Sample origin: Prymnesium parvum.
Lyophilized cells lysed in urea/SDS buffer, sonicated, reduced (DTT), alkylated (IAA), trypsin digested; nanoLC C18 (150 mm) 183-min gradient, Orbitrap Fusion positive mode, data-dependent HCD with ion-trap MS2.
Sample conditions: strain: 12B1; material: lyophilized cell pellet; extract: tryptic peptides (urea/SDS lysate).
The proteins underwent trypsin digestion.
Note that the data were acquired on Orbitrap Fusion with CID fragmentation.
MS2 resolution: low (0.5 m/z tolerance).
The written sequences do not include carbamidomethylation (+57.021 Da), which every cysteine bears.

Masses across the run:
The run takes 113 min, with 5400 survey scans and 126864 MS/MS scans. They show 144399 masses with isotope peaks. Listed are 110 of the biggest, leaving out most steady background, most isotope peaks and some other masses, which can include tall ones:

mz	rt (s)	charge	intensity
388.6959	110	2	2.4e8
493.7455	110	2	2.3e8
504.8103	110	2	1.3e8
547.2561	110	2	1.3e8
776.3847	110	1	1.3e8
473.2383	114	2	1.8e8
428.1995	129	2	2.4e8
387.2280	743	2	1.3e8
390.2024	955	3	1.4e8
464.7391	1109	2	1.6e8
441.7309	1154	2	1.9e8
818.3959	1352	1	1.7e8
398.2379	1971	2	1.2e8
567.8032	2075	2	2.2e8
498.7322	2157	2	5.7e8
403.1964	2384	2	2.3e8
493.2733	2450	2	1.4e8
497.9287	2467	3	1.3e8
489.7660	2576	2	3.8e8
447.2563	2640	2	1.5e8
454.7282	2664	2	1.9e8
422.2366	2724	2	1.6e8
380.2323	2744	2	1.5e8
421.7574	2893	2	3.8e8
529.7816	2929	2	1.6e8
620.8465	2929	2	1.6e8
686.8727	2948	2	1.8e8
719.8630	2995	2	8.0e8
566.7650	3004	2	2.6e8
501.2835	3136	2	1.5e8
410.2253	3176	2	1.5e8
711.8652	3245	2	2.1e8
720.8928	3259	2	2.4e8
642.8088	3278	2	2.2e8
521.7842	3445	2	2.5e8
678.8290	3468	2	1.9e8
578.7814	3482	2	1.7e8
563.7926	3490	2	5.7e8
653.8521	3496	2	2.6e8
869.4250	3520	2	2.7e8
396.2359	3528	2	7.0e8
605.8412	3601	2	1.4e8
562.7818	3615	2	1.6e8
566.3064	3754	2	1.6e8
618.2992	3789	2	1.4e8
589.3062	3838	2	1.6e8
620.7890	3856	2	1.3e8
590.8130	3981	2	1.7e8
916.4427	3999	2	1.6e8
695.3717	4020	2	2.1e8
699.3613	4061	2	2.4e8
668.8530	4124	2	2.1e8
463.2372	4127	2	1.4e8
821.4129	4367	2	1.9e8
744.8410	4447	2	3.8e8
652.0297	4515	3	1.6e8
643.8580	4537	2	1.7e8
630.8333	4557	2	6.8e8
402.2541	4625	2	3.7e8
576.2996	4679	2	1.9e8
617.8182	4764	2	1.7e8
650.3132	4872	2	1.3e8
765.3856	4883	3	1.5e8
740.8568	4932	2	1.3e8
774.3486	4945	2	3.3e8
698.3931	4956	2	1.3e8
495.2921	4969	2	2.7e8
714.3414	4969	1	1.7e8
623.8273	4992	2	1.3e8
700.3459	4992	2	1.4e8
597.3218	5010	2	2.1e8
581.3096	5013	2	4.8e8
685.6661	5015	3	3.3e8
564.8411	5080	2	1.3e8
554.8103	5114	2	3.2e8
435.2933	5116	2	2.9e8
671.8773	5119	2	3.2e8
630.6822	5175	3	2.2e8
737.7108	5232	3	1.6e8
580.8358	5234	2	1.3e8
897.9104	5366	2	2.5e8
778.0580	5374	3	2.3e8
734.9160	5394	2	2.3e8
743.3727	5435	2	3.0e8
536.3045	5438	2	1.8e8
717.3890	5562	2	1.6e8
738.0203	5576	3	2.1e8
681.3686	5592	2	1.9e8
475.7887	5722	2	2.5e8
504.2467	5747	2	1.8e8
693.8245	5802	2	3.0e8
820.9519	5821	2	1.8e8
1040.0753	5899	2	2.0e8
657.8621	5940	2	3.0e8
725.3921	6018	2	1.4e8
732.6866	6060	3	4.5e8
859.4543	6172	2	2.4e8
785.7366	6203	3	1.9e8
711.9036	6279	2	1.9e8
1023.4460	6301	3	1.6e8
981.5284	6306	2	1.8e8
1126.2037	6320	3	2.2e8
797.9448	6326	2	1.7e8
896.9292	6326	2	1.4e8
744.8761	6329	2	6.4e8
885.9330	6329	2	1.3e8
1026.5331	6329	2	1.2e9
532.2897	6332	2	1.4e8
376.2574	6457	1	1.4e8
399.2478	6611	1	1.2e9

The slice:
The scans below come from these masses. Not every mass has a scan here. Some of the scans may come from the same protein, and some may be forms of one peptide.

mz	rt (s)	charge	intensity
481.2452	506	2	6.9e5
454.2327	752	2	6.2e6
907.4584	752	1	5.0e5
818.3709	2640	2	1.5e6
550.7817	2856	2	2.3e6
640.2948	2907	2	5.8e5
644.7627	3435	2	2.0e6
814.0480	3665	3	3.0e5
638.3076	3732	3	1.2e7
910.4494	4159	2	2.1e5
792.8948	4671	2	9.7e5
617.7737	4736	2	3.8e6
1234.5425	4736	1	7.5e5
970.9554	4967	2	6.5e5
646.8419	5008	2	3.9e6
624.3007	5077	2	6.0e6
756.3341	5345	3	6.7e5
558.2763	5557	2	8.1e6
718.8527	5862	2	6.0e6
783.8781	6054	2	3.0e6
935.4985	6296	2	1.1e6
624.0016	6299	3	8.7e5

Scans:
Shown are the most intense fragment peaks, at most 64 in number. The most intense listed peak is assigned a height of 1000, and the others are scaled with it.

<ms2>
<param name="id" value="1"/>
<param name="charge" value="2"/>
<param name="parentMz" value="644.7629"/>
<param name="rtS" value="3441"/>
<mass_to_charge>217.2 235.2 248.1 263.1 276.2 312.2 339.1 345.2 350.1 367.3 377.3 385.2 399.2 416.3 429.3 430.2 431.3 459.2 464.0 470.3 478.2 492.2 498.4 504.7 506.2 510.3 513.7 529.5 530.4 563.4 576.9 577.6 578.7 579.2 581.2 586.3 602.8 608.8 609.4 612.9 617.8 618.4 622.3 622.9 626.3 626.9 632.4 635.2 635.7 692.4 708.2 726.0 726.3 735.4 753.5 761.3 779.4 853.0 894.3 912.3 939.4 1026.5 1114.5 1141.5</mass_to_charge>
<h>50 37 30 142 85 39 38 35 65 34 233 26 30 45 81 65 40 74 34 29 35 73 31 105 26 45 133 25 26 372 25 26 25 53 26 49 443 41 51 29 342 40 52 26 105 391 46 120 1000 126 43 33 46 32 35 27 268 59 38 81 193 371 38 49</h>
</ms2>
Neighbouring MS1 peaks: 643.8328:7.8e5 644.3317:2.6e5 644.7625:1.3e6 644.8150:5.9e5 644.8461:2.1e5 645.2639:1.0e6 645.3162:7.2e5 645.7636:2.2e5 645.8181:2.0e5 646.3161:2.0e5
Proposed peptide: FDSCSEWTTR [0.99]
From: PSI-F (AB1Y20_009703, A0AB34K2W1)
Fragment ions:
| m/z | ion |
|---|---|
| 276.2 | y2 |
| 377.3 | y3 |
| 563.4 | y4 |
| 692.4 | y5 |
| 779.4 | y6 |
| 939.4 | y7 |
| 470.3 | y7++ |
| 1026.5 | y8 |
| 513.7 | y8++ |
| 1141.5 | y9 |
| 263.1 | b2 |
| 350.1 | b3 |
| 510.3 | b4 |
| 726.3 | b6 |
| 912.3 | b7 |
| 1114.5 | b9 |
| 761.3 | y6-H2O |
| 504.7 | y8-H2O++ |
| 492.2 | b4-H2O |
| 579.2 | b5-H2O |
| 708.2 | b6-H2O |
| 894.3 | b7-H2O |
| 235.2 | a2 |
| 635.7 | precursor-H2O++ |

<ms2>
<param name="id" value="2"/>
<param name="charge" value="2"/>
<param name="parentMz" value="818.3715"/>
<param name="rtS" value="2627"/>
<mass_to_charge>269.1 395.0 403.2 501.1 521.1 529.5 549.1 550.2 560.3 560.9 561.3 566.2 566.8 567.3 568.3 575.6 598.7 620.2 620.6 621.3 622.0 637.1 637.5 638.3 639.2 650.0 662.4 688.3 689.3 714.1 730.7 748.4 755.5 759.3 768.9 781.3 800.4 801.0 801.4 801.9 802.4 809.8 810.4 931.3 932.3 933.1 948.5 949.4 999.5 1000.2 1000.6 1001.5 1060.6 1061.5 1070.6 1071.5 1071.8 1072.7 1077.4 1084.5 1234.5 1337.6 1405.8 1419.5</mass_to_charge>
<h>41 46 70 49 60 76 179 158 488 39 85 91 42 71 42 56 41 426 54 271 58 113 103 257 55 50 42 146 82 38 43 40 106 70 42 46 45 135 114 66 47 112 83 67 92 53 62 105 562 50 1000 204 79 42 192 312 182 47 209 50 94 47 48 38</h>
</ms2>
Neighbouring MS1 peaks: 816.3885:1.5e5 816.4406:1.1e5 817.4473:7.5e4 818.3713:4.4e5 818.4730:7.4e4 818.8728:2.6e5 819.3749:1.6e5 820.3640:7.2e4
Proposed peptide: CAGNYAPDVQPSSAAK [0.90]
From: Branched-chain-amino-acid transaminase (AB1Y20_015676, A0AB34K0Y0)
Fragment ions:
| m/z | ion |
|---|---|
| 560.3 | y6 |
| 688.3 | y7 |
| 999.5 | y10 |
| 1070.6 | y11 |
| 403.2 | b4 |
| 566.2 | b5 |
| 637.1 | b6 |
| 948.5 | b9 |
| 549.1 | b5-NH3 |
| 620.2 | b6-NH3 |
| 689.3 | y7 M+1 |

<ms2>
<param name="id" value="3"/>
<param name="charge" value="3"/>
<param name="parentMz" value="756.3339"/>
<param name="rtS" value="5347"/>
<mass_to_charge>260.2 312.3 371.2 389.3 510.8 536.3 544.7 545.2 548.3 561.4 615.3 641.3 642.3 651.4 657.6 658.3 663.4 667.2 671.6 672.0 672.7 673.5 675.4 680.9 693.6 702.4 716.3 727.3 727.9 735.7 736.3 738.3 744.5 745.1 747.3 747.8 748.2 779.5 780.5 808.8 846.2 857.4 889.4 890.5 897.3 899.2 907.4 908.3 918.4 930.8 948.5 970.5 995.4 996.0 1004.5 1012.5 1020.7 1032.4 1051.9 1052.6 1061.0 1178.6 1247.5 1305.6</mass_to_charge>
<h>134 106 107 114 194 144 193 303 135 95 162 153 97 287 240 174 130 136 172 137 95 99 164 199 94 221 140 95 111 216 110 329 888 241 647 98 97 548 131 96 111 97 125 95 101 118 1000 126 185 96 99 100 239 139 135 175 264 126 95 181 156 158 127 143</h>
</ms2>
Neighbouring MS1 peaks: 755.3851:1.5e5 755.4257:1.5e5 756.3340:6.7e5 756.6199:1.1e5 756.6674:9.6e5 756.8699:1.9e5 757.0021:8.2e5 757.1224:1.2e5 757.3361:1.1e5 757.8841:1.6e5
Proposed peptide: YDHDGSGWNGGTLQQDFELK [0.99]
From: Branched-chain-amino-acid transaminase (AB1Y20_015676, A0AB34K0Y0)
Fragment ions:
| m/z | ion |
|---|---|
| 260.2 | y2 |
| 389.3 | y3 |
| 536.3 | y4 |
| 651.4 | y5 |
| 779.5 | y6 |
| 907.4 | y7 |
| 1020.7 | y8 |
| 561.4 | y9++ |
| 1178.6 | y10 |
| 918.4 | b8 |
| 1032.4 | b9 |
| 545.2 | b10++ |
| 1247.5 | b12 |
| 680.9 | b13++ |
| 745.1 | b14++ |
| 1061.0 | b19++ |
| 615.3 | b12-H2O++ |
| 672.0 | b13-H2O++ |
| 857.4 | b16-H2O++ |
| 675.4 | y12++ or b6 |
| 1004.5 | b18++ or a9 |
| 780.5 | y6 M+1 |
| 908.3 | y7 M+1 |

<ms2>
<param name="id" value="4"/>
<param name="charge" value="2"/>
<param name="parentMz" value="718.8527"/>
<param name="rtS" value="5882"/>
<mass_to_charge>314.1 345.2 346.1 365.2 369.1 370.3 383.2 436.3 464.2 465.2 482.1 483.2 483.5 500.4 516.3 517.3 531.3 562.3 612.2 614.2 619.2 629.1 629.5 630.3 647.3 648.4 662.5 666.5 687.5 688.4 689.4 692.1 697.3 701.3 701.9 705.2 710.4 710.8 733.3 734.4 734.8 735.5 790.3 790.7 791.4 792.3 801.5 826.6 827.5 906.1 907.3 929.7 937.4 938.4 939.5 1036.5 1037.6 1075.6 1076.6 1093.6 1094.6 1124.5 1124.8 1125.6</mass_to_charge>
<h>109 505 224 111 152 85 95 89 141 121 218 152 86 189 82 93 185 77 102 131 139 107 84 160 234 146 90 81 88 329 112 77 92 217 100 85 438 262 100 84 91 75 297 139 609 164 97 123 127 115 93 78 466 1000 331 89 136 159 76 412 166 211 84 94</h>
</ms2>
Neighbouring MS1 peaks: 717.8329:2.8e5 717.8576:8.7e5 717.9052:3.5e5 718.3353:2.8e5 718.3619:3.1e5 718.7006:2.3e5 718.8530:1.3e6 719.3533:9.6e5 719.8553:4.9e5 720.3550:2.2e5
Proposed peptide: EALSVFGSDWPTK [0.99]
From: UDP-glucose 4-epimerase (AB1Y20_008199, A0AB34IWI2)
Fragment ions:
| m/z | ion |
|---|---|
| 345.2 | y3 |
| 531.3 | y4 |
| 733.3 | y6 |
| 790.3 | y7 |
| 937.4 | y8 |
| 1036.5 | y9 |
| 562.3 | y10++ |
| 314.1 | b3 |
| 500.4 | b5 |
| 647.3 | b6 |
| 791.4 | b8 |
| 383.2 | b4-H2O |
| 482.1 | b5-H2O |
| 792.3 | b8 M+1 |

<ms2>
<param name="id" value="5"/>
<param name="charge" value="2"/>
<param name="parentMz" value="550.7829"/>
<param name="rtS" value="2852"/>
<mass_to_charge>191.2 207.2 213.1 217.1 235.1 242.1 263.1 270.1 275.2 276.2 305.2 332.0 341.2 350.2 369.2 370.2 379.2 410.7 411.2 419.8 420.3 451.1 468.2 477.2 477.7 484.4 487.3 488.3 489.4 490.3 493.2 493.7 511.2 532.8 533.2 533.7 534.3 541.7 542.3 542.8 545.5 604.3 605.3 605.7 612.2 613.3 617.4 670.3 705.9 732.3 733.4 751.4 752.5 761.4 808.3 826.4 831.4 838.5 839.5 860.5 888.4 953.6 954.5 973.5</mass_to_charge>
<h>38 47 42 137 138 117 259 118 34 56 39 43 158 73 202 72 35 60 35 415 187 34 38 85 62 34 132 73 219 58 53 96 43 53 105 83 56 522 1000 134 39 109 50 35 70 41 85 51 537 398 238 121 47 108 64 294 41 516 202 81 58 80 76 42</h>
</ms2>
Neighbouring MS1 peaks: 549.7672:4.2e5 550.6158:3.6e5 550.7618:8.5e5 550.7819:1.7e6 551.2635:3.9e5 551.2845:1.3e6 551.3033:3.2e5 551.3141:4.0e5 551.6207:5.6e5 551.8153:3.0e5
Proposed peptide: FDSFDTIKK [0.99]
From: Branched-chain-amino-acid transaminase (AB1Y20_015676, A0AB34K0Y0)
Fragment ions:
| m/z | ion |
|---|---|
| 275.2 | y2 |
| 489.4 | y4 |
| 604.3 | y5 |
| 751.4 | y6 |
| 838.5 | y7 |
| 419.8 | y7++ |
| 953.6 | y8 |
| 477.2 | y8++ |
| 263.1 | b2 |
| 350.2 | b3 |
| 612.2 | b5 |
| 826.4 | b7 |
| 954.5 | b8 |
| 332.0 | b3-H2O |
| 808.3 | b7-H2O |
| 235.1 | a2 |
| 542.3 | precursor-H2O++ |
| 490.3 | y4 M+1 |
| 605.3 | y5 M+1 |
| 752.5 | y6 M+1 |
| 839.5 | y7 M+1 |

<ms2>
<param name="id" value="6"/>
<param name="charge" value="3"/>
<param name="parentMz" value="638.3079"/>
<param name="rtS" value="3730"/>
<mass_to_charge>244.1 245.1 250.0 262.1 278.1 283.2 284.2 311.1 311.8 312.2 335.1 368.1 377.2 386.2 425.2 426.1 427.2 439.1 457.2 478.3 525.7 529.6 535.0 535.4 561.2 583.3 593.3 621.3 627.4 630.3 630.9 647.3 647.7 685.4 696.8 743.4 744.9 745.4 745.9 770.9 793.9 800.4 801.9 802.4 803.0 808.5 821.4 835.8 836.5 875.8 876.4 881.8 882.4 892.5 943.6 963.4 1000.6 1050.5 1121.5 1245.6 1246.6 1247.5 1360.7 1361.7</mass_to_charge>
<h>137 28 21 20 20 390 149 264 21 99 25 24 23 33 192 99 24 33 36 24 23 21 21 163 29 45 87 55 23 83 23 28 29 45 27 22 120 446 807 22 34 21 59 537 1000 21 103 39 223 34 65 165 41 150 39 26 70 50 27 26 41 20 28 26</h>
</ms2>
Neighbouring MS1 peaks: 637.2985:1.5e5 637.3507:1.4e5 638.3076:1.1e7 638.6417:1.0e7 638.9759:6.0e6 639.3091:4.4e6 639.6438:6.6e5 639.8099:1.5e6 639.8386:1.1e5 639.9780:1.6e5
Proposed peptide: YFNPVGAHPSGQIGEDPK [0.90]
From: UDP-glucose 4-epimerase (AB1Y20_008199, A0AB34IWI2)
Fragment ions:
| m/z | ion |
|---|---|
| 244.1 | y2 |
| 745.4 | y15++ |
| 802.4 | y16++ |
| 311.1 | b2 |
| 425.2 | b3 |
| 621.3 | b5 |
| 283.2 | a2 |
| 593.3 | a5 |
| 535.4 | y16+++ or b10++ |

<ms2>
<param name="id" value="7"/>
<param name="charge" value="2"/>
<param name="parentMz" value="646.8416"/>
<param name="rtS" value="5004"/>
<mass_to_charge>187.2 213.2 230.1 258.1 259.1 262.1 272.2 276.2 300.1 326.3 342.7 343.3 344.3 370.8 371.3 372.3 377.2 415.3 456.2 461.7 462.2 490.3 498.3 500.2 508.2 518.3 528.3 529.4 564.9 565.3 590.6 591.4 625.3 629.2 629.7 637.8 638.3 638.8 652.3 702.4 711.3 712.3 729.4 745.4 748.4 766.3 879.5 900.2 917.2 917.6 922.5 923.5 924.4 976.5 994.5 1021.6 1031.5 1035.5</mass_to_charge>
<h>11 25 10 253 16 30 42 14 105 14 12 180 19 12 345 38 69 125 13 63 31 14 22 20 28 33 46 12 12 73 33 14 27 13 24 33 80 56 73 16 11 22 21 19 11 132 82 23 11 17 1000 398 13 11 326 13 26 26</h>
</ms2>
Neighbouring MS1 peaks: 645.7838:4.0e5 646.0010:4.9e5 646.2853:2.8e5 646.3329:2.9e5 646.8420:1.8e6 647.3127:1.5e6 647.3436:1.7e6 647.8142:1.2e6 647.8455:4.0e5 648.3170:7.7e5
Proposed peptide: SGLIPYATIDSR [0.99]
From: PSI-F (AB1Y20_009703, A0AB34K2W1)
Fragment ions:
| m/z | ion |
|---|---|
| 262.1 | y2 |
| 377.2 | y3 |
| 490.3 | y4 |
| 922.5 | y8 |
| 461.7 | y8++ |
| 1035.5 | y9 |
| 518.3 | y9++ |
| 258.1 | b3 |
| 371.3 | b4 |
| 702.4 | b7 |
| 1031.5 | b10 |
| 343.3 | a4 |
| 637.8 | precursor-H2O++ |
| 372.3 | b4 M+1 |
| 923.5 | y8 M+1 |

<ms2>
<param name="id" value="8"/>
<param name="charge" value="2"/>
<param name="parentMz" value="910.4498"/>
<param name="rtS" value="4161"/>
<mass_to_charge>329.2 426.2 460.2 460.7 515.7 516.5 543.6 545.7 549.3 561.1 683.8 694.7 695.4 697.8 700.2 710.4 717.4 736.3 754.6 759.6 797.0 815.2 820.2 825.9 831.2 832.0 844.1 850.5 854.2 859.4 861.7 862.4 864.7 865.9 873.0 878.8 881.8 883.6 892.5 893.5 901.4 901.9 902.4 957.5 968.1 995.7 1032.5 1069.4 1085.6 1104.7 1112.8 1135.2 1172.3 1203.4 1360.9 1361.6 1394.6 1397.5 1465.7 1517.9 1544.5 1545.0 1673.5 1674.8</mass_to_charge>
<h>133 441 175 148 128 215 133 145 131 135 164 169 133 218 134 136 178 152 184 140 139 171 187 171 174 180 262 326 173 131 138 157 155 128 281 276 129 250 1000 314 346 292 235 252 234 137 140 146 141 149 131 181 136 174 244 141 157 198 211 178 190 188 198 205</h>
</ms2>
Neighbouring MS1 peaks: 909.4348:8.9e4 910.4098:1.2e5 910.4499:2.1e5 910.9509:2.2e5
Proposed peptide: RPGDVAVVYGACDLAEK [0.99]
From: UDP-glucose 4-epimerase (AB1Y20_008199, A0AB34IWI2)
Fragment ions:
| m/z | ion |
|---|---|
| 460.2 | y4 |
| 1394.6 | y13 |
| 697.8 | y13++ |
| 426.2 | b4 |
| 695.4 | b7 |
| 957.5 | b9 |
| 1085.6 | b11 |
| 1544.5 | b15 |
| 329.2 | y3-H2O |
| 901.4 | precursor-H2O++ |

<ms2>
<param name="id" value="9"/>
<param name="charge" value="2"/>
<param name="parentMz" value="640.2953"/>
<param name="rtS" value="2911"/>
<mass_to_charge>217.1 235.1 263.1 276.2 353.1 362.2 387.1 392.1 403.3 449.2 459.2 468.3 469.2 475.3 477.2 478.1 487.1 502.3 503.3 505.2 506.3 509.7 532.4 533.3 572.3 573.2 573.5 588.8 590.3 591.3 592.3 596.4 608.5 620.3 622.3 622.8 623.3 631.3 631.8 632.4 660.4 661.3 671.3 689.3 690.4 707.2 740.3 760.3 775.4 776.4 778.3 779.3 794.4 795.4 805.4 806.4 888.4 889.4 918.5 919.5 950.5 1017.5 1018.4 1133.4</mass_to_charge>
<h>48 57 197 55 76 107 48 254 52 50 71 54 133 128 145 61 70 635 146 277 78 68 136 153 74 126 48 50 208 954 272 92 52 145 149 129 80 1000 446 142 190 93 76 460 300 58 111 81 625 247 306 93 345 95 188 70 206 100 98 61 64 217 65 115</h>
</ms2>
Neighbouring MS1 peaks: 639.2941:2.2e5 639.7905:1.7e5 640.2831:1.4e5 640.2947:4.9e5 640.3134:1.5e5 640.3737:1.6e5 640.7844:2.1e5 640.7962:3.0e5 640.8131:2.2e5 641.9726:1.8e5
Proposed peptide: VDM[Oxidation]LDVPAM[Oxidation]EK [0.99]
From: UDP-glucose 4-epimerase (AB1Y20_008199, A0AB34IWI2)
Fragment ions:
| m/z | ion |
|---|---|
| 276.2 | y2 |
| 591.3 | y5 |
| 690.4 | y6 |
| 805.4 | y7 |
| 403.3 | y7++ |
| 918.5 | y8 |
| 533.3 | y9++ |
| 362.2 | b3 |
| 475.3 | b4 |
| 590.3 | b5 |
| 689.3 | b6 |
| 1133.4 | b10 |
| 477.2 | y4-NH3 |
| 572.3 | b5-H2O |
| 671.3 | b6-H2O |
| 631.3 | precursor-H2O++ |
| 478.1 | y4-NH3 M+1 |
| 592.3 | y5 M+1 |
| 806.4 | y7 M+1 |
| 919.5 | y8 M+1 |

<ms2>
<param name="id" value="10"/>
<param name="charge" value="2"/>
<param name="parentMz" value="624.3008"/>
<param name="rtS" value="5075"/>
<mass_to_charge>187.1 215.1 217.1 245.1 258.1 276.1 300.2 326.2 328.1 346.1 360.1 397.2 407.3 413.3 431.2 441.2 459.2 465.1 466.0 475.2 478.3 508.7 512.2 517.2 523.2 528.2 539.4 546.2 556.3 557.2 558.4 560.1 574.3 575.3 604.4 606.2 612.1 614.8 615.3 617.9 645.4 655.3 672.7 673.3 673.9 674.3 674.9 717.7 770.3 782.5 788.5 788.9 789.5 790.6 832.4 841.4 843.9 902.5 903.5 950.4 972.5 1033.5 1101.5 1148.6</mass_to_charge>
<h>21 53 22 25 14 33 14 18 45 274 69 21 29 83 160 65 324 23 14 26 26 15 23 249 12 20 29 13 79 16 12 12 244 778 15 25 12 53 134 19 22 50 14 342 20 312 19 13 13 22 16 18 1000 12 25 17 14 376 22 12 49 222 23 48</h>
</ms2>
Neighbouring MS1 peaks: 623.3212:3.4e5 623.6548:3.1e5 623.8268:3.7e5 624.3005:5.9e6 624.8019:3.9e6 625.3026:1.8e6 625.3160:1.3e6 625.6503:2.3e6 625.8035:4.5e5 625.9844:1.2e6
Relative to scan 9, the neutral mass is about 31.99 Da lighter. The peaks in common include scan 9's y2. Moved by the same mass, divided by the ion's charge: scan 9's b10 to 1101.5, y9++ to 517.2.
Proposed peptide: VDMLDVPAMEK [0.99]
From: UDP-glucose 4-epimerase (AB1Y20_008199, A0AB34IWI2)
Fragment ions:
| m/z | ion |
|---|---|
| 276.1 | y2 |
| 407.3 | y3 |
| 478.3 | y4 |
| 575.3 | y5 |
| 674.3 | y6 |
| 789.5 | y7 |
| 902.5 | y8 |
| 1033.5 | y9 |
| 517.2 | y9++ |
| 1148.6 | y10 |
| 215.1 | b2 |
| 346.1 | b3 |
| 459.2 | b4 |
| 574.3 | b5 |
| 673.3 | b6 |
| 841.4 | b8 |
| 972.5 | b9 |
| 1101.5 | b10 |
| 328.1 | b3-H2O |
| 441.2 | b4-H2O |
| 556.3 | b5-H2O |
| 655.3 | b6-H2O |
| 187.1 | a2 |
| 431.2 | a4 |
| 645.4 | a6 |
| 615.3 | precursor-H2O++ |
| 790.6 | y7 M+1 |
| 903.5 | y8 M+1 |

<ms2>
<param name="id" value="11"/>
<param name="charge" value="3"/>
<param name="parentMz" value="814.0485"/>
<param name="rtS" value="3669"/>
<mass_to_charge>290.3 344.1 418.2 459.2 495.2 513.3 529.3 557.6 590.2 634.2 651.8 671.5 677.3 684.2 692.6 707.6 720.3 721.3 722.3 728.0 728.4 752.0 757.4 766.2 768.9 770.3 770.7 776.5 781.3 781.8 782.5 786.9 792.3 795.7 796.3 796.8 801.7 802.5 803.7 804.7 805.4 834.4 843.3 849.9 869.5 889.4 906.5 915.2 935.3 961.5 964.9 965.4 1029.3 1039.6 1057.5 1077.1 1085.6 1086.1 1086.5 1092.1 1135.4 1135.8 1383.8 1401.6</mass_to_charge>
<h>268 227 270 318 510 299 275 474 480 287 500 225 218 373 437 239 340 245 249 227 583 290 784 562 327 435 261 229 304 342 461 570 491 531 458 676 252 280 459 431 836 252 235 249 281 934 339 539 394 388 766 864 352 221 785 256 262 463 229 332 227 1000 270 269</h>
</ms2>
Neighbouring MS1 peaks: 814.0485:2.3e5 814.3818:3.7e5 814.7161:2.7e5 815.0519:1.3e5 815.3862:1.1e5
Proposed peptide: VAVNQVQYHVGMGPAGNQANDDR [0.99]
From: NADP-dependent oxidoreductase domain-containing protein (AB1Y20_001501, A0AB34K8J7)
Fragment ions:
| m/z | ion |
|---|---|
| 290.3 | y2 |
| 590.2 | y5 |
| 889.4 | y8 |
| 1057.5 | y10 |
| 529.3 | y10++ |
| 557.6 | y11++ |
| 651.8 | y13++ |
| 1401.6 | y14 |
| 770.3 | y15++ |
| 915.2 | y17++ |
| 965.4 | y18++ |
| 1029.3 | y19++ |
| 1086.1 | y20++ |
| 1135.8 | y21++ |
| 781.3 | y22+++ |
| 1039.6 | b9 |
| 1383.8 | b13 |
| 692.6 | b13++ |
| 776.5 | b15++ |
| 961.5 | b19++ |
| 1077.1 | y20-H2O++ |
| 722.3 | b7-NH3 |

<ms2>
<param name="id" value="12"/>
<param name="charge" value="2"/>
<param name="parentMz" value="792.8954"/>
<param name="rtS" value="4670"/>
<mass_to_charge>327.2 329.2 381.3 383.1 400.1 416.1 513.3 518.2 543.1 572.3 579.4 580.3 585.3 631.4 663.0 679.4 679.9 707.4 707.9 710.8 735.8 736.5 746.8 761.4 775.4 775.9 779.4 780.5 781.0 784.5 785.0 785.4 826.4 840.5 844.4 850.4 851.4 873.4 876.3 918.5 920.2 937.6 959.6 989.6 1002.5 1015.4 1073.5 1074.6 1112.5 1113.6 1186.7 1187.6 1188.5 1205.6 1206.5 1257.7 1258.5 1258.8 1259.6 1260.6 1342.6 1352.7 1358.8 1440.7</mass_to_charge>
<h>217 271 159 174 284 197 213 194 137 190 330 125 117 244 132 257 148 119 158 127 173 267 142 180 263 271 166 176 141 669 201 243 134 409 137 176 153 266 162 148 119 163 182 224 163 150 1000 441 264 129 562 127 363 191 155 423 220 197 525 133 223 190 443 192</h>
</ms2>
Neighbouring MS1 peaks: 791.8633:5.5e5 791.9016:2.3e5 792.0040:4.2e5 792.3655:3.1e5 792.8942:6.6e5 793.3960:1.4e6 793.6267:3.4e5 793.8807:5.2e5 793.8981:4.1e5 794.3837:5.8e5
Proposed peptide: NIVFSSSATVYGDPK [0.99]
From: UDP-glucose 4-epimerase (AB1Y20_008199, A0AB34IWI2)
Fragment ions:
| m/z | ion |
|---|---|
| 416.1 | y4 |
| 579.4 | y5 |
| 779.4 | y7 |
| 850.4 | y8 |
| 937.6 | y9 |
| 679.4 | y13++ |
| 327.2 | b3 |
| 761.4 | y7-H2O |
| 631.4 | b6-NH3 |
| 989.6 | b10-NH3 |
| 580.3 | y5 M+1 |

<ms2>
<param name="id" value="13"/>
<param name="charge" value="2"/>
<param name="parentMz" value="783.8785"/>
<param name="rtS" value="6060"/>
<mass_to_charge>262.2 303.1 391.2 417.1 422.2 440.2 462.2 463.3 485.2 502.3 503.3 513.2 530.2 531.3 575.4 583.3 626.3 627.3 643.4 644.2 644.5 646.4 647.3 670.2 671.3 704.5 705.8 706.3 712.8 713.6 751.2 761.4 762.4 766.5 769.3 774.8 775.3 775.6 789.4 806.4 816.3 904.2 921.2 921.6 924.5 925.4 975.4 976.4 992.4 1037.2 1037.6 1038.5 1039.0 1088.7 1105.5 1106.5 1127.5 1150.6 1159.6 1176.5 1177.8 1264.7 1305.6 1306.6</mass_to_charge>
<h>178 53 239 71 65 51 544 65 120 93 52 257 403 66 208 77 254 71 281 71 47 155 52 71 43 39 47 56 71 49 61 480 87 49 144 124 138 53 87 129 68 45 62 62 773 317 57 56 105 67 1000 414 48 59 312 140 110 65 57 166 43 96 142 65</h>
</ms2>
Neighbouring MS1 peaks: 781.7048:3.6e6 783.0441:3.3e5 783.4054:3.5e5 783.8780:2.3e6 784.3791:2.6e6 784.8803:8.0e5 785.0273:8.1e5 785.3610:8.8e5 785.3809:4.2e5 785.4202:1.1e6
Proposed peptide: AACNILYDALAESR [0.99]
From: PSI-F (AB1Y20_009703, A0AB34K2W1)
Fragment ions:
| m/z | ion |
|---|---|
| 262.2 | y2 |
| 391.2 | y3 |
| 462.2 | y4 |
| 575.4 | y5 |
| 646.4 | y6 |
| 761.4 | y7 |
| 924.5 | y8 |
| 1037.6 | y9 |
| 1150.6 | y10 |
| 1264.7 | y11 |
| 712.8 | y12++ |
| 303.1 | b3 |
| 417.1 | b4 |
| 530.2 | b5 |
| 643.4 | b6 |
| 806.4 | b7 |
| 992.4 | b9 |
| 1105.5 | b10 |
| 1176.5 | b11 |
| 1305.6 | b12 |
| 513.2 | b5-NH3 |
| 626.3 | b6-NH3 |
| 789.4 | b7-NH3 |
| 975.4 | b9-NH3 |
| 1159.6 | b11-NH3 |
| 502.3 | a5 |
| 774.8 | precursor-H2O++ |
| 463.3 | y4 M+1 |
| 531.3 | b5 M+1 |
| 627.3 | b6-NH3 M+1 |
| 647.3 | y6 M+1 |
| 762.4 | y7 M+1 |
| 925.4 | y8 M+1 |
| 1038.5 | y9 M+1 |
| 1106.5 | b10 M+1 |
| 1306.6 | b12 M+1 |

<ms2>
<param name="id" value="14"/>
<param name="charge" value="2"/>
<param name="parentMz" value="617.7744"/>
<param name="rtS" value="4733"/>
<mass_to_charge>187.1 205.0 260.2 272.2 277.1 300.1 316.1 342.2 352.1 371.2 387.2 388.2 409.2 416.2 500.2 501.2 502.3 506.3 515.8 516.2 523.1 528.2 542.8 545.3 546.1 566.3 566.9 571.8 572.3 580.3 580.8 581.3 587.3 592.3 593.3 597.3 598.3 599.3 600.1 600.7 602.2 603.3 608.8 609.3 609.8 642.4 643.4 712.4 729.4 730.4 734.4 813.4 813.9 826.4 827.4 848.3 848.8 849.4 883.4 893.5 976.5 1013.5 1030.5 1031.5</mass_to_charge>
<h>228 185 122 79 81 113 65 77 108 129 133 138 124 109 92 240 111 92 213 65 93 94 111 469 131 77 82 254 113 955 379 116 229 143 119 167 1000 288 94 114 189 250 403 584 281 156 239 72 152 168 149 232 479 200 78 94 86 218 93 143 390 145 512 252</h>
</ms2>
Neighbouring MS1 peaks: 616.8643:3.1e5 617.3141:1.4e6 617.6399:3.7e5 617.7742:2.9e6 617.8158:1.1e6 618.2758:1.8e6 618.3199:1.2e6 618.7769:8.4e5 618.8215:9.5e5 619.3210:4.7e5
Proposed peptide: WISNNPNGFEG [0.99]
From: UDP-glucose 4-epimerase (AB1Y20_008199, A0AB34IWI2)
Fragment ions:
| m/z | ion |
|---|---|
| 205.0 | y2 |
| 352.1 | y3 |
| 409.2 | y4 |
| 523.1 | y5 |
| 734.4 | y7 |
| 848.3 | y8 |
| 300.1 | b2 |
| 387.2 | b3 |
| 501.2 | b4 |
| 712.4 | b6 |
| 826.4 | b7 |
| 883.4 | b8 |
| 1030.5 | b9 |
| 187.1 | y2-H2O |
| 603.3 | y6-NH3 |
| 597.3 | b5-H2O |
| 598.3 | b5-NH3 |
| 1013.5 | b9-NH3 |
| 272.2 | a2 |
| 608.8 | precursor-H2O++ |
| 599.3 | b5-NH3 M+1 |
| 827.4 | b7 M+1 |
| 1031.5 | b9 M+1 |

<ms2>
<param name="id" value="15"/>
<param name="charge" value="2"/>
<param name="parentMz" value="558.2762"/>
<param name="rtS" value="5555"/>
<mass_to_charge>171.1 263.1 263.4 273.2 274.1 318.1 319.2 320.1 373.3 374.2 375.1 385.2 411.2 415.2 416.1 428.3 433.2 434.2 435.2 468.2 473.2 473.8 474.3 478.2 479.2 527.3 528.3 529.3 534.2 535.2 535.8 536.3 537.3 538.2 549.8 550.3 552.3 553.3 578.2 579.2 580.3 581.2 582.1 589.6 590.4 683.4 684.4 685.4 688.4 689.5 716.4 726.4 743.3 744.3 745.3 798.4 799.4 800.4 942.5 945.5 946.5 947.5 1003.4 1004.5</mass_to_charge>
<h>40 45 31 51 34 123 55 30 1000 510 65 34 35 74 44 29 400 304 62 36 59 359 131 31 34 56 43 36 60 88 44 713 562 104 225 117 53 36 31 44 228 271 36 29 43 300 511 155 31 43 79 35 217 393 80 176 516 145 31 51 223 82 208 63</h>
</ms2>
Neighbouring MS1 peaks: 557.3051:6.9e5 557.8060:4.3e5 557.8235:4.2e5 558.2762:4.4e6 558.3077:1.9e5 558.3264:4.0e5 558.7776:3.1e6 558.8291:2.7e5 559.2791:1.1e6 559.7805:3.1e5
Proposed peptide: LGFDFYPTR [0.99]
From: Branched-chain-amino-acid transaminase (AB1Y20_015676, A0AB34K0Y0)
Fragment ions:
| m/z | ion |
|---|---|
| 373.3 | y3 |
| 536.3 | y4 |
| 683.4 | y5 |
| 798.4 | y6 |
| 945.5 | y7 |
| 473.2 | y7++ |
| 171.1 | b2 |
| 318.1 | b3 |
| 433.2 | b4 |
| 580.3 | b5 |
| 743.3 | b6 |
| 415.2 | b4-H2O |
| 552.3 | a5 |

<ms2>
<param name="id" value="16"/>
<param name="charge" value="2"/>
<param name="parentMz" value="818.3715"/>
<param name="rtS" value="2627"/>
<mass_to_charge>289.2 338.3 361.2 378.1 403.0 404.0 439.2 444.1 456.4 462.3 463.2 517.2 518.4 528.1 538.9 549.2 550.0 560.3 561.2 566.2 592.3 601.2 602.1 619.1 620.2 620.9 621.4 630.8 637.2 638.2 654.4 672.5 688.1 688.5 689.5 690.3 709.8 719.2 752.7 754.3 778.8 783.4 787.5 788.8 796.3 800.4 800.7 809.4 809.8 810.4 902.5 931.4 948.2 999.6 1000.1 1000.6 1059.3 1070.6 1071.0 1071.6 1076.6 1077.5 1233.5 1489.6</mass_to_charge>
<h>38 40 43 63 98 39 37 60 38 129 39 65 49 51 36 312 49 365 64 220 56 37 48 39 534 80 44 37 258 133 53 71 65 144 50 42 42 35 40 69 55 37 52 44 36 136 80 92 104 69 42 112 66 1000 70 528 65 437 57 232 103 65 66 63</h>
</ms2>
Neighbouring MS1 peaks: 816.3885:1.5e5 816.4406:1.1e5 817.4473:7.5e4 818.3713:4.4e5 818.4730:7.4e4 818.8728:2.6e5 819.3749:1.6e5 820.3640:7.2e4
The same precursor as scan 2 and at about the same time. Shared peaks include scan 2's b4, b5, b6, y6, y7, y10 and y11.
Proposed peptide: CAGNYAPDVQPSSAAK [0.99]
From: Branched-chain-amino-acid transaminase (AB1Y20_015676, A0AB34K0Y0)
Fragment ions:
| m/z | ion |
|---|---|
| 463.2 | y5 |
| 560.3 | y6 |
| 688.5 | y7 |
| 787.5 | y8 |
| 902.5 | y9 |
| 999.6 | y10 |
| 1070.6 | y11 |
| 403.0 | b4 |
| 566.2 | b5 |
| 637.2 | b6 |
| 1076.6 | b10 |
| 1489.6 | b15 |
| 549.2 | b5-NH3 |
| 620.2 | b6-NH3 |
| 931.4 | b9-NH3 |
| 809.4 | precursor-H2O++ |
| 561.2 | y6 M+1 |
| 638.2 | b6 M+1 |
| 689.5 | y7 M+1 |
| 1077.5 | b10 M+1 |

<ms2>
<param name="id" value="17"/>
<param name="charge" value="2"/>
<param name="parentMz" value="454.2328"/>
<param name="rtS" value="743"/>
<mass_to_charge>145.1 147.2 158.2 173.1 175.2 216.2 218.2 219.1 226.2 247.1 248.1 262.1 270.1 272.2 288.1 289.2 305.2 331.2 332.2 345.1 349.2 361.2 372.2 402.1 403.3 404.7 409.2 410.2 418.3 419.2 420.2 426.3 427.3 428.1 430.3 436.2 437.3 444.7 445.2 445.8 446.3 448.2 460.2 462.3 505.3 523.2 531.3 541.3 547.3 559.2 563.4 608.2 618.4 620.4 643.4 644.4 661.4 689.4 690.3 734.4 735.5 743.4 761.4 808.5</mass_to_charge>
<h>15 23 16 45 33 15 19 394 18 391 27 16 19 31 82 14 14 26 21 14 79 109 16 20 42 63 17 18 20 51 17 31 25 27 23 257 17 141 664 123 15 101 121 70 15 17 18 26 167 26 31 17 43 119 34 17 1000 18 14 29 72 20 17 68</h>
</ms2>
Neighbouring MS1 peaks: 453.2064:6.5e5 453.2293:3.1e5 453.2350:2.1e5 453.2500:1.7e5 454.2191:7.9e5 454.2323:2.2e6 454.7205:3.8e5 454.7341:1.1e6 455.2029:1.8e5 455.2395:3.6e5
Proposed peptide: VFNSGANAK [0.99]
From: Branched-chain-amino-acid transaminase (AB1Y20_015676, A0AB34K0Y0)
Fragment ions:
| m/z | ion |
|---|---|
| 147.2 | y1 |
| 332.2 | y3 |
| 403.3 | y4 |
| 460.2 | y5 |
| 547.3 | y6 |
| 661.4 | y7 |
| 331.2 | y7++ |
| 808.5 | y8 |
| 404.7 | y8++ |
| 247.1 | b2 |
| 361.2 | b3 |
| 448.2 | b4 |
| 643.4 | y7-H2O |
| 430.3 | b4-H2O |
| 559.2 | b6-NH3 |
| 219.1 | a2 |
| 445.2 | precursor-H2O++ |

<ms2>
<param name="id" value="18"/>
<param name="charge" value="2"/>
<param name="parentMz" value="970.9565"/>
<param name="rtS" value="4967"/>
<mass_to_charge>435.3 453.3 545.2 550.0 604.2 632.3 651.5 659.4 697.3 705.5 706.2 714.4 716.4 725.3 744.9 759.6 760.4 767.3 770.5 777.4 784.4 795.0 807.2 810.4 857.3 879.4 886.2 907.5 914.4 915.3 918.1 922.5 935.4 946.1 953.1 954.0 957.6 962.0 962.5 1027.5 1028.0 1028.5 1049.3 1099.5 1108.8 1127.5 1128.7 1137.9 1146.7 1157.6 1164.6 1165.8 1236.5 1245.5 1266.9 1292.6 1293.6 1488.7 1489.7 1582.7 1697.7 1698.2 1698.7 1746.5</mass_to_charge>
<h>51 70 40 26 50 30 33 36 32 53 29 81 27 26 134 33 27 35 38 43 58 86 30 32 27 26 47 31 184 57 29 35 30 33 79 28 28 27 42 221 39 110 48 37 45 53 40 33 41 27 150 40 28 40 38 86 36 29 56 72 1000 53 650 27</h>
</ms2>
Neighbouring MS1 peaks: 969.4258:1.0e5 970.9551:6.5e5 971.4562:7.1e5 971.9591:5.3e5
Proposed peptide: [Formyl]-YFNPVGAHPSGQIGEDPK [0.85]
From: UDP-glucose 4-epimerase (AB1Y20_008199, A0AB34IWI2)
Fragment ions:
| m/z | ion |
|---|---|
| 545.2 | y5 |
| 1027.5 | y10 |
| 1164.6 | y11 |
| 1292.6 | y13 |
| 1488.7 | y15 |
| 744.9 | y15++ |
| 453.3 | b3 |
| 706.2 | b6 |
| 777.4 | b7 |
| 914.4 | b8 |
| 1582.7 | b15 |
| 1697.7 | b16 |
| 1146.7 | y11-H2O |
| 435.3 | b3-H2O |
| 632.3 | b5-NH3 |
| 962.0 | precursor-H2O++ |
| 915.3 | b8 M+1 |
| 1293.6 | y13 M+1 |

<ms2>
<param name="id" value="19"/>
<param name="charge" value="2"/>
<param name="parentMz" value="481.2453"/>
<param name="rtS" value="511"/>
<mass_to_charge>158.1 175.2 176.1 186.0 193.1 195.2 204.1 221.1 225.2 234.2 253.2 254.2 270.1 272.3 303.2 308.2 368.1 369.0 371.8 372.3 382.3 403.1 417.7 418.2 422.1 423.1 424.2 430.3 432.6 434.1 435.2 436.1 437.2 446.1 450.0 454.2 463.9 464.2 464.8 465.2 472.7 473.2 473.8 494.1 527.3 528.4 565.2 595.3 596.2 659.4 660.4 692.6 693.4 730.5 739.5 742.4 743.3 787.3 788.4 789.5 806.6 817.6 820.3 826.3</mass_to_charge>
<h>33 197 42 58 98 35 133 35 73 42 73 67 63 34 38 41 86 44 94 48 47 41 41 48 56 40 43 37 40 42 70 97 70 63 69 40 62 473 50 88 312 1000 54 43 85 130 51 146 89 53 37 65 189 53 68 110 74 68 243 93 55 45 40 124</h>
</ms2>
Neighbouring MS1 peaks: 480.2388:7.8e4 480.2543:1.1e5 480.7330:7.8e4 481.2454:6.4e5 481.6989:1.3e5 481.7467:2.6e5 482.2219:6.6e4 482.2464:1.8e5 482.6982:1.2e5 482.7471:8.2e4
Proposed peptide: unidentified

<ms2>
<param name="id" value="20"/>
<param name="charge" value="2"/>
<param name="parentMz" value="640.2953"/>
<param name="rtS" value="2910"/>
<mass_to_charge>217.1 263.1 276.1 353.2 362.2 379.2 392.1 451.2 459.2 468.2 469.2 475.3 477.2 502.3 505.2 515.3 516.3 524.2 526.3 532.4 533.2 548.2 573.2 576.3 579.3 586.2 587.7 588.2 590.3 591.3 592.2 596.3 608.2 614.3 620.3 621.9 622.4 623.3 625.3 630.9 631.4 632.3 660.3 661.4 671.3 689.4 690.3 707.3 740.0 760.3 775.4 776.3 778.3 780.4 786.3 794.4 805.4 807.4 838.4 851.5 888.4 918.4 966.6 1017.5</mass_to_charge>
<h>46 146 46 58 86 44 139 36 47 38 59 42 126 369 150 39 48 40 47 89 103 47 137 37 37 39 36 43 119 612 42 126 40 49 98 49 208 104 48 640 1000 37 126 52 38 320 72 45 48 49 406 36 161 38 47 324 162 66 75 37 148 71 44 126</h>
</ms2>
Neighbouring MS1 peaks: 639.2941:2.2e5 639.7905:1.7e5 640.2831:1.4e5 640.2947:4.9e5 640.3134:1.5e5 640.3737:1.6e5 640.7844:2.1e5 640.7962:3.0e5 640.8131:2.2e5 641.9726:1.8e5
The same precursor as scan 9 and at about the same time. Shared peaks include that scan's b4, b5, b6, y2, y5, y7, y8 and y9++.
Proposed peptide: VDM[Oxidation]LDVPAM[Oxidation]EK [0.99]
From: UDP-glucose 4-epimerase (AB1Y20_008199, A0AB34IWI2)
Fragment ions:
| m/z | ion |
|---|---|
| 276.1 | y2 |
| 591.3 | y5 |
| 805.4 | y7 |
| 918.4 | y8 |
| 533.2 | y9++ |
| 362.2 | b3 |
| 475.3 | b4 |
| 590.3 | b5 |
| 689.4 | b6 |
| 477.2 | y4-NH3 |
| 671.3 | b6-H2O |
| 573.2 | y5-H2O or b5-NH3 |
| 631.4 | precursor-H2O++ |
| 592.2 | y5 M+1 |

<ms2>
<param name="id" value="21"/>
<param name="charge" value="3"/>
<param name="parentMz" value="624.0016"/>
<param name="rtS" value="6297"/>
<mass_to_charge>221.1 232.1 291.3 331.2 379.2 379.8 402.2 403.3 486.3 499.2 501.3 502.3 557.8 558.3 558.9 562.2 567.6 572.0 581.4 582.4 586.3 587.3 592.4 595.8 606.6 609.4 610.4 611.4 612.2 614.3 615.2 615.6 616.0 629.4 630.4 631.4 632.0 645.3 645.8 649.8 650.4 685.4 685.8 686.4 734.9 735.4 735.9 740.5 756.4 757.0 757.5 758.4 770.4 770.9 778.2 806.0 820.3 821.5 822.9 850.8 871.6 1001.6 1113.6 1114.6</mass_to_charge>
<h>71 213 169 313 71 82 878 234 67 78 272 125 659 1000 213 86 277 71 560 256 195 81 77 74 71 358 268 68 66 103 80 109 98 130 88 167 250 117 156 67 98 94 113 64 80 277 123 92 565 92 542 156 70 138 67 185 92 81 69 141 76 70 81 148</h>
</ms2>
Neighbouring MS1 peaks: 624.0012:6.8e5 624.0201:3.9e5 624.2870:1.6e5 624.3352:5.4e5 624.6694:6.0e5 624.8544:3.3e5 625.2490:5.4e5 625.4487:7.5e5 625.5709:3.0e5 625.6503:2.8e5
Proposed peptide: GIPNNLM[Oxidation]PFIQQVAVGR [0.99]
From: UDP-glucose 4-epimerase (AB1Y20_008199, A0AB34IWI2)
Fragment ions:
| m/z | ion |
|---|---|
| 232.1 | y2 |
| 331.2 | y3 |
| 402.2 | y4 |
| 501.3 | y5 |
| 629.4 | y6 |
| 757.5 | y7 |
| 1114.6 | y10 |
| 558.3 | y10++ |
| 631.4 | y11++ |
| 850.8 | y15++ |
| 609.4 | b6 |
| 756.4 | b7 |
| 1113.6 | b10 |
| 685.4 | b12++ |
| 735.4 | b13++ |
| 770.9 | b14++ |
| 820.3 | b15++ |
| 740.5 | y7-NH3 |
| 592.4 | b6-NH3 |
| 581.4 | a6 |
| 403.3 | y4 M+1 |
| 758.4 | y7 M+1 |

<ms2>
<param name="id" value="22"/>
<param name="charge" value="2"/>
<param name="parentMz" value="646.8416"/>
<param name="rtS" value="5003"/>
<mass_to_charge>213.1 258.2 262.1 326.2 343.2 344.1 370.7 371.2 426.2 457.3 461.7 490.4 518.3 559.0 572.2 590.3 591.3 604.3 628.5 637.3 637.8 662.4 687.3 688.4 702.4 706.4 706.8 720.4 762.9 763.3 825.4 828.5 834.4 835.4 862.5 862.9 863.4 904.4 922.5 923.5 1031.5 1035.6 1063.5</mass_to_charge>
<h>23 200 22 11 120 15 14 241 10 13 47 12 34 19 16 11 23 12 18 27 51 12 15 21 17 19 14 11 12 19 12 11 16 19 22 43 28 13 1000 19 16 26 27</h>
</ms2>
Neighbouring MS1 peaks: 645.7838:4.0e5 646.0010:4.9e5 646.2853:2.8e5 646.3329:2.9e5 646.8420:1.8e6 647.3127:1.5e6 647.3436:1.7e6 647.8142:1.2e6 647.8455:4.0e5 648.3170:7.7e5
The same precursor as scan 7 and at about the same time. The peaks in common include scan 7's b3, b4, y2, y8, y8++, y9 and y9++.
Proposed peptide: SGLIPYATIDSR [0.99]
From: PSI-F (AB1Y20_009703, A0AB34K2W1)
Fragment ions:
| m/z | ion |
|---|---|
| 262.1 | y2 |
| 591.3 | y5 |
| 922.5 | y8 |
| 461.7 | y8++ |
| 1035.6 | y9 |
| 518.3 | y9++ |
| 258.2 | b3 |
| 371.2 | b4 |
| 343.2 | a4 |
| 637.8 | precursor-H2O++ |
| 923.5 | y8 M+1 |

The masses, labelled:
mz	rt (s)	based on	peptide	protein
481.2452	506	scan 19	unknown	-
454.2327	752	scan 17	VFNSGANAK	Branched-chain-amino-acid transaminase (A0AB34K0Y0)
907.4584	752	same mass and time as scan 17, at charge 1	VFNSGANAK	Branched-chain-amino-acid transaminase (A0AB34K0Y0)
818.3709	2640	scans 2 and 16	CAGNYAPDVQPSSAAK	Branched-chain-amino-acid transaminase (A0AB34K0Y0)
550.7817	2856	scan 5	FDSFDTIKK	Branched-chain-amino-acid transaminase (A0AB34K0Y0)
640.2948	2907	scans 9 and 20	VDM[Oxidation]LDVPAM[Oxidation]EK	UDP-glucose 4-epimerase (A0AB34IWI2)
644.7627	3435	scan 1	FDSCSEWTTR	PSI-F (A0AB34K2W1)
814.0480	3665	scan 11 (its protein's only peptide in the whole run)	VAVNQVQYHVGMGPAGNQANDDR	NADP-dependent oxidoreductase domain-containing protein (A0AB34K8J7) (rests on one peptide)
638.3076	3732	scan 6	YFNPVGAHPSGQIGEDPK	UDP-glucose 4-epimerase (A0AB34IWI2)
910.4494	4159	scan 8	RPGDVAVVYGACDLAEK	UDP-glucose 4-epimerase (A0AB34IWI2)
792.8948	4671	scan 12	NIVFSSSATVYGDPK	UDP-glucose 4-epimerase (A0AB34IWI2)
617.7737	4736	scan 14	WISNNPNGFEG	UDP-glucose 4-epimerase (A0AB34IWI2)
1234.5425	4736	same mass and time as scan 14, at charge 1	WISNNPNGFEG	UDP-glucose 4-epimerase (A0AB34IWI2)
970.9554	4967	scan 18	[Formyl]-YFNPVGAHPSGQIGEDPK	UDP-glucose 4-epimerase (A0AB34IWI2)
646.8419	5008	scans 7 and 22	SGLIPYATIDSR	PSI-F (A0AB34K2W1)
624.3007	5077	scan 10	VDMLDVPAMEK	UDP-glucose 4-epimerase (A0AB34IWI2)
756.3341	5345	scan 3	YDHDGSGWNGGTLQQDFELK	Branched-chain-amino-acid transaminase (A0AB34K0Y0)
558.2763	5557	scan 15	LGFDFYPTR	Branched-chain-amino-acid transaminase (A0AB34K0Y0)
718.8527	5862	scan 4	EALSVFGSDWPTK	UDP-glucose 4-epimerase (A0AB34IWI2)
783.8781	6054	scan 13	AACNILYDALAESR	PSI-F (A0AB34K2W1)
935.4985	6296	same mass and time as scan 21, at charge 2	GIPNNLM[Oxidation]PFIQQVAVGR	UDP-glucose 4-epimerase (A0AB34IWI2)
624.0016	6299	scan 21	GIPNNLM[Oxidation]PFIQQVAVGR	UDP-glucose 4-epimerase (A0AB34IWI2)

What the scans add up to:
- Scans 1, 7, 13 and 22: 3 peptides of PSI-F (AB1Y20_009703, A0AB34K2W1). These scans cover residues 113-122 and 192-217 of its 289 residues.
- Scans 2, 3, 5, 15, 16 and 17: 5 peptides of Branched-chain-amino-acid transaminase (AB1Y20_015676, A0AB34K0Y0). These scans cover residues 26-34, 39-58, 88-96, 201-216 and 319-327 of its 356 residues.
- Scans 4, 6, 8, 9, 10, 12, 14, 18, 20 and 21: 7 peptides of UDP-glucose 4-epimerase (AB1Y20_008199, A0AB34IWI2). These scans cover residues 61-71, 122-136, 180-214, 216-228, 295-311 and 331-341 of its 341 residues.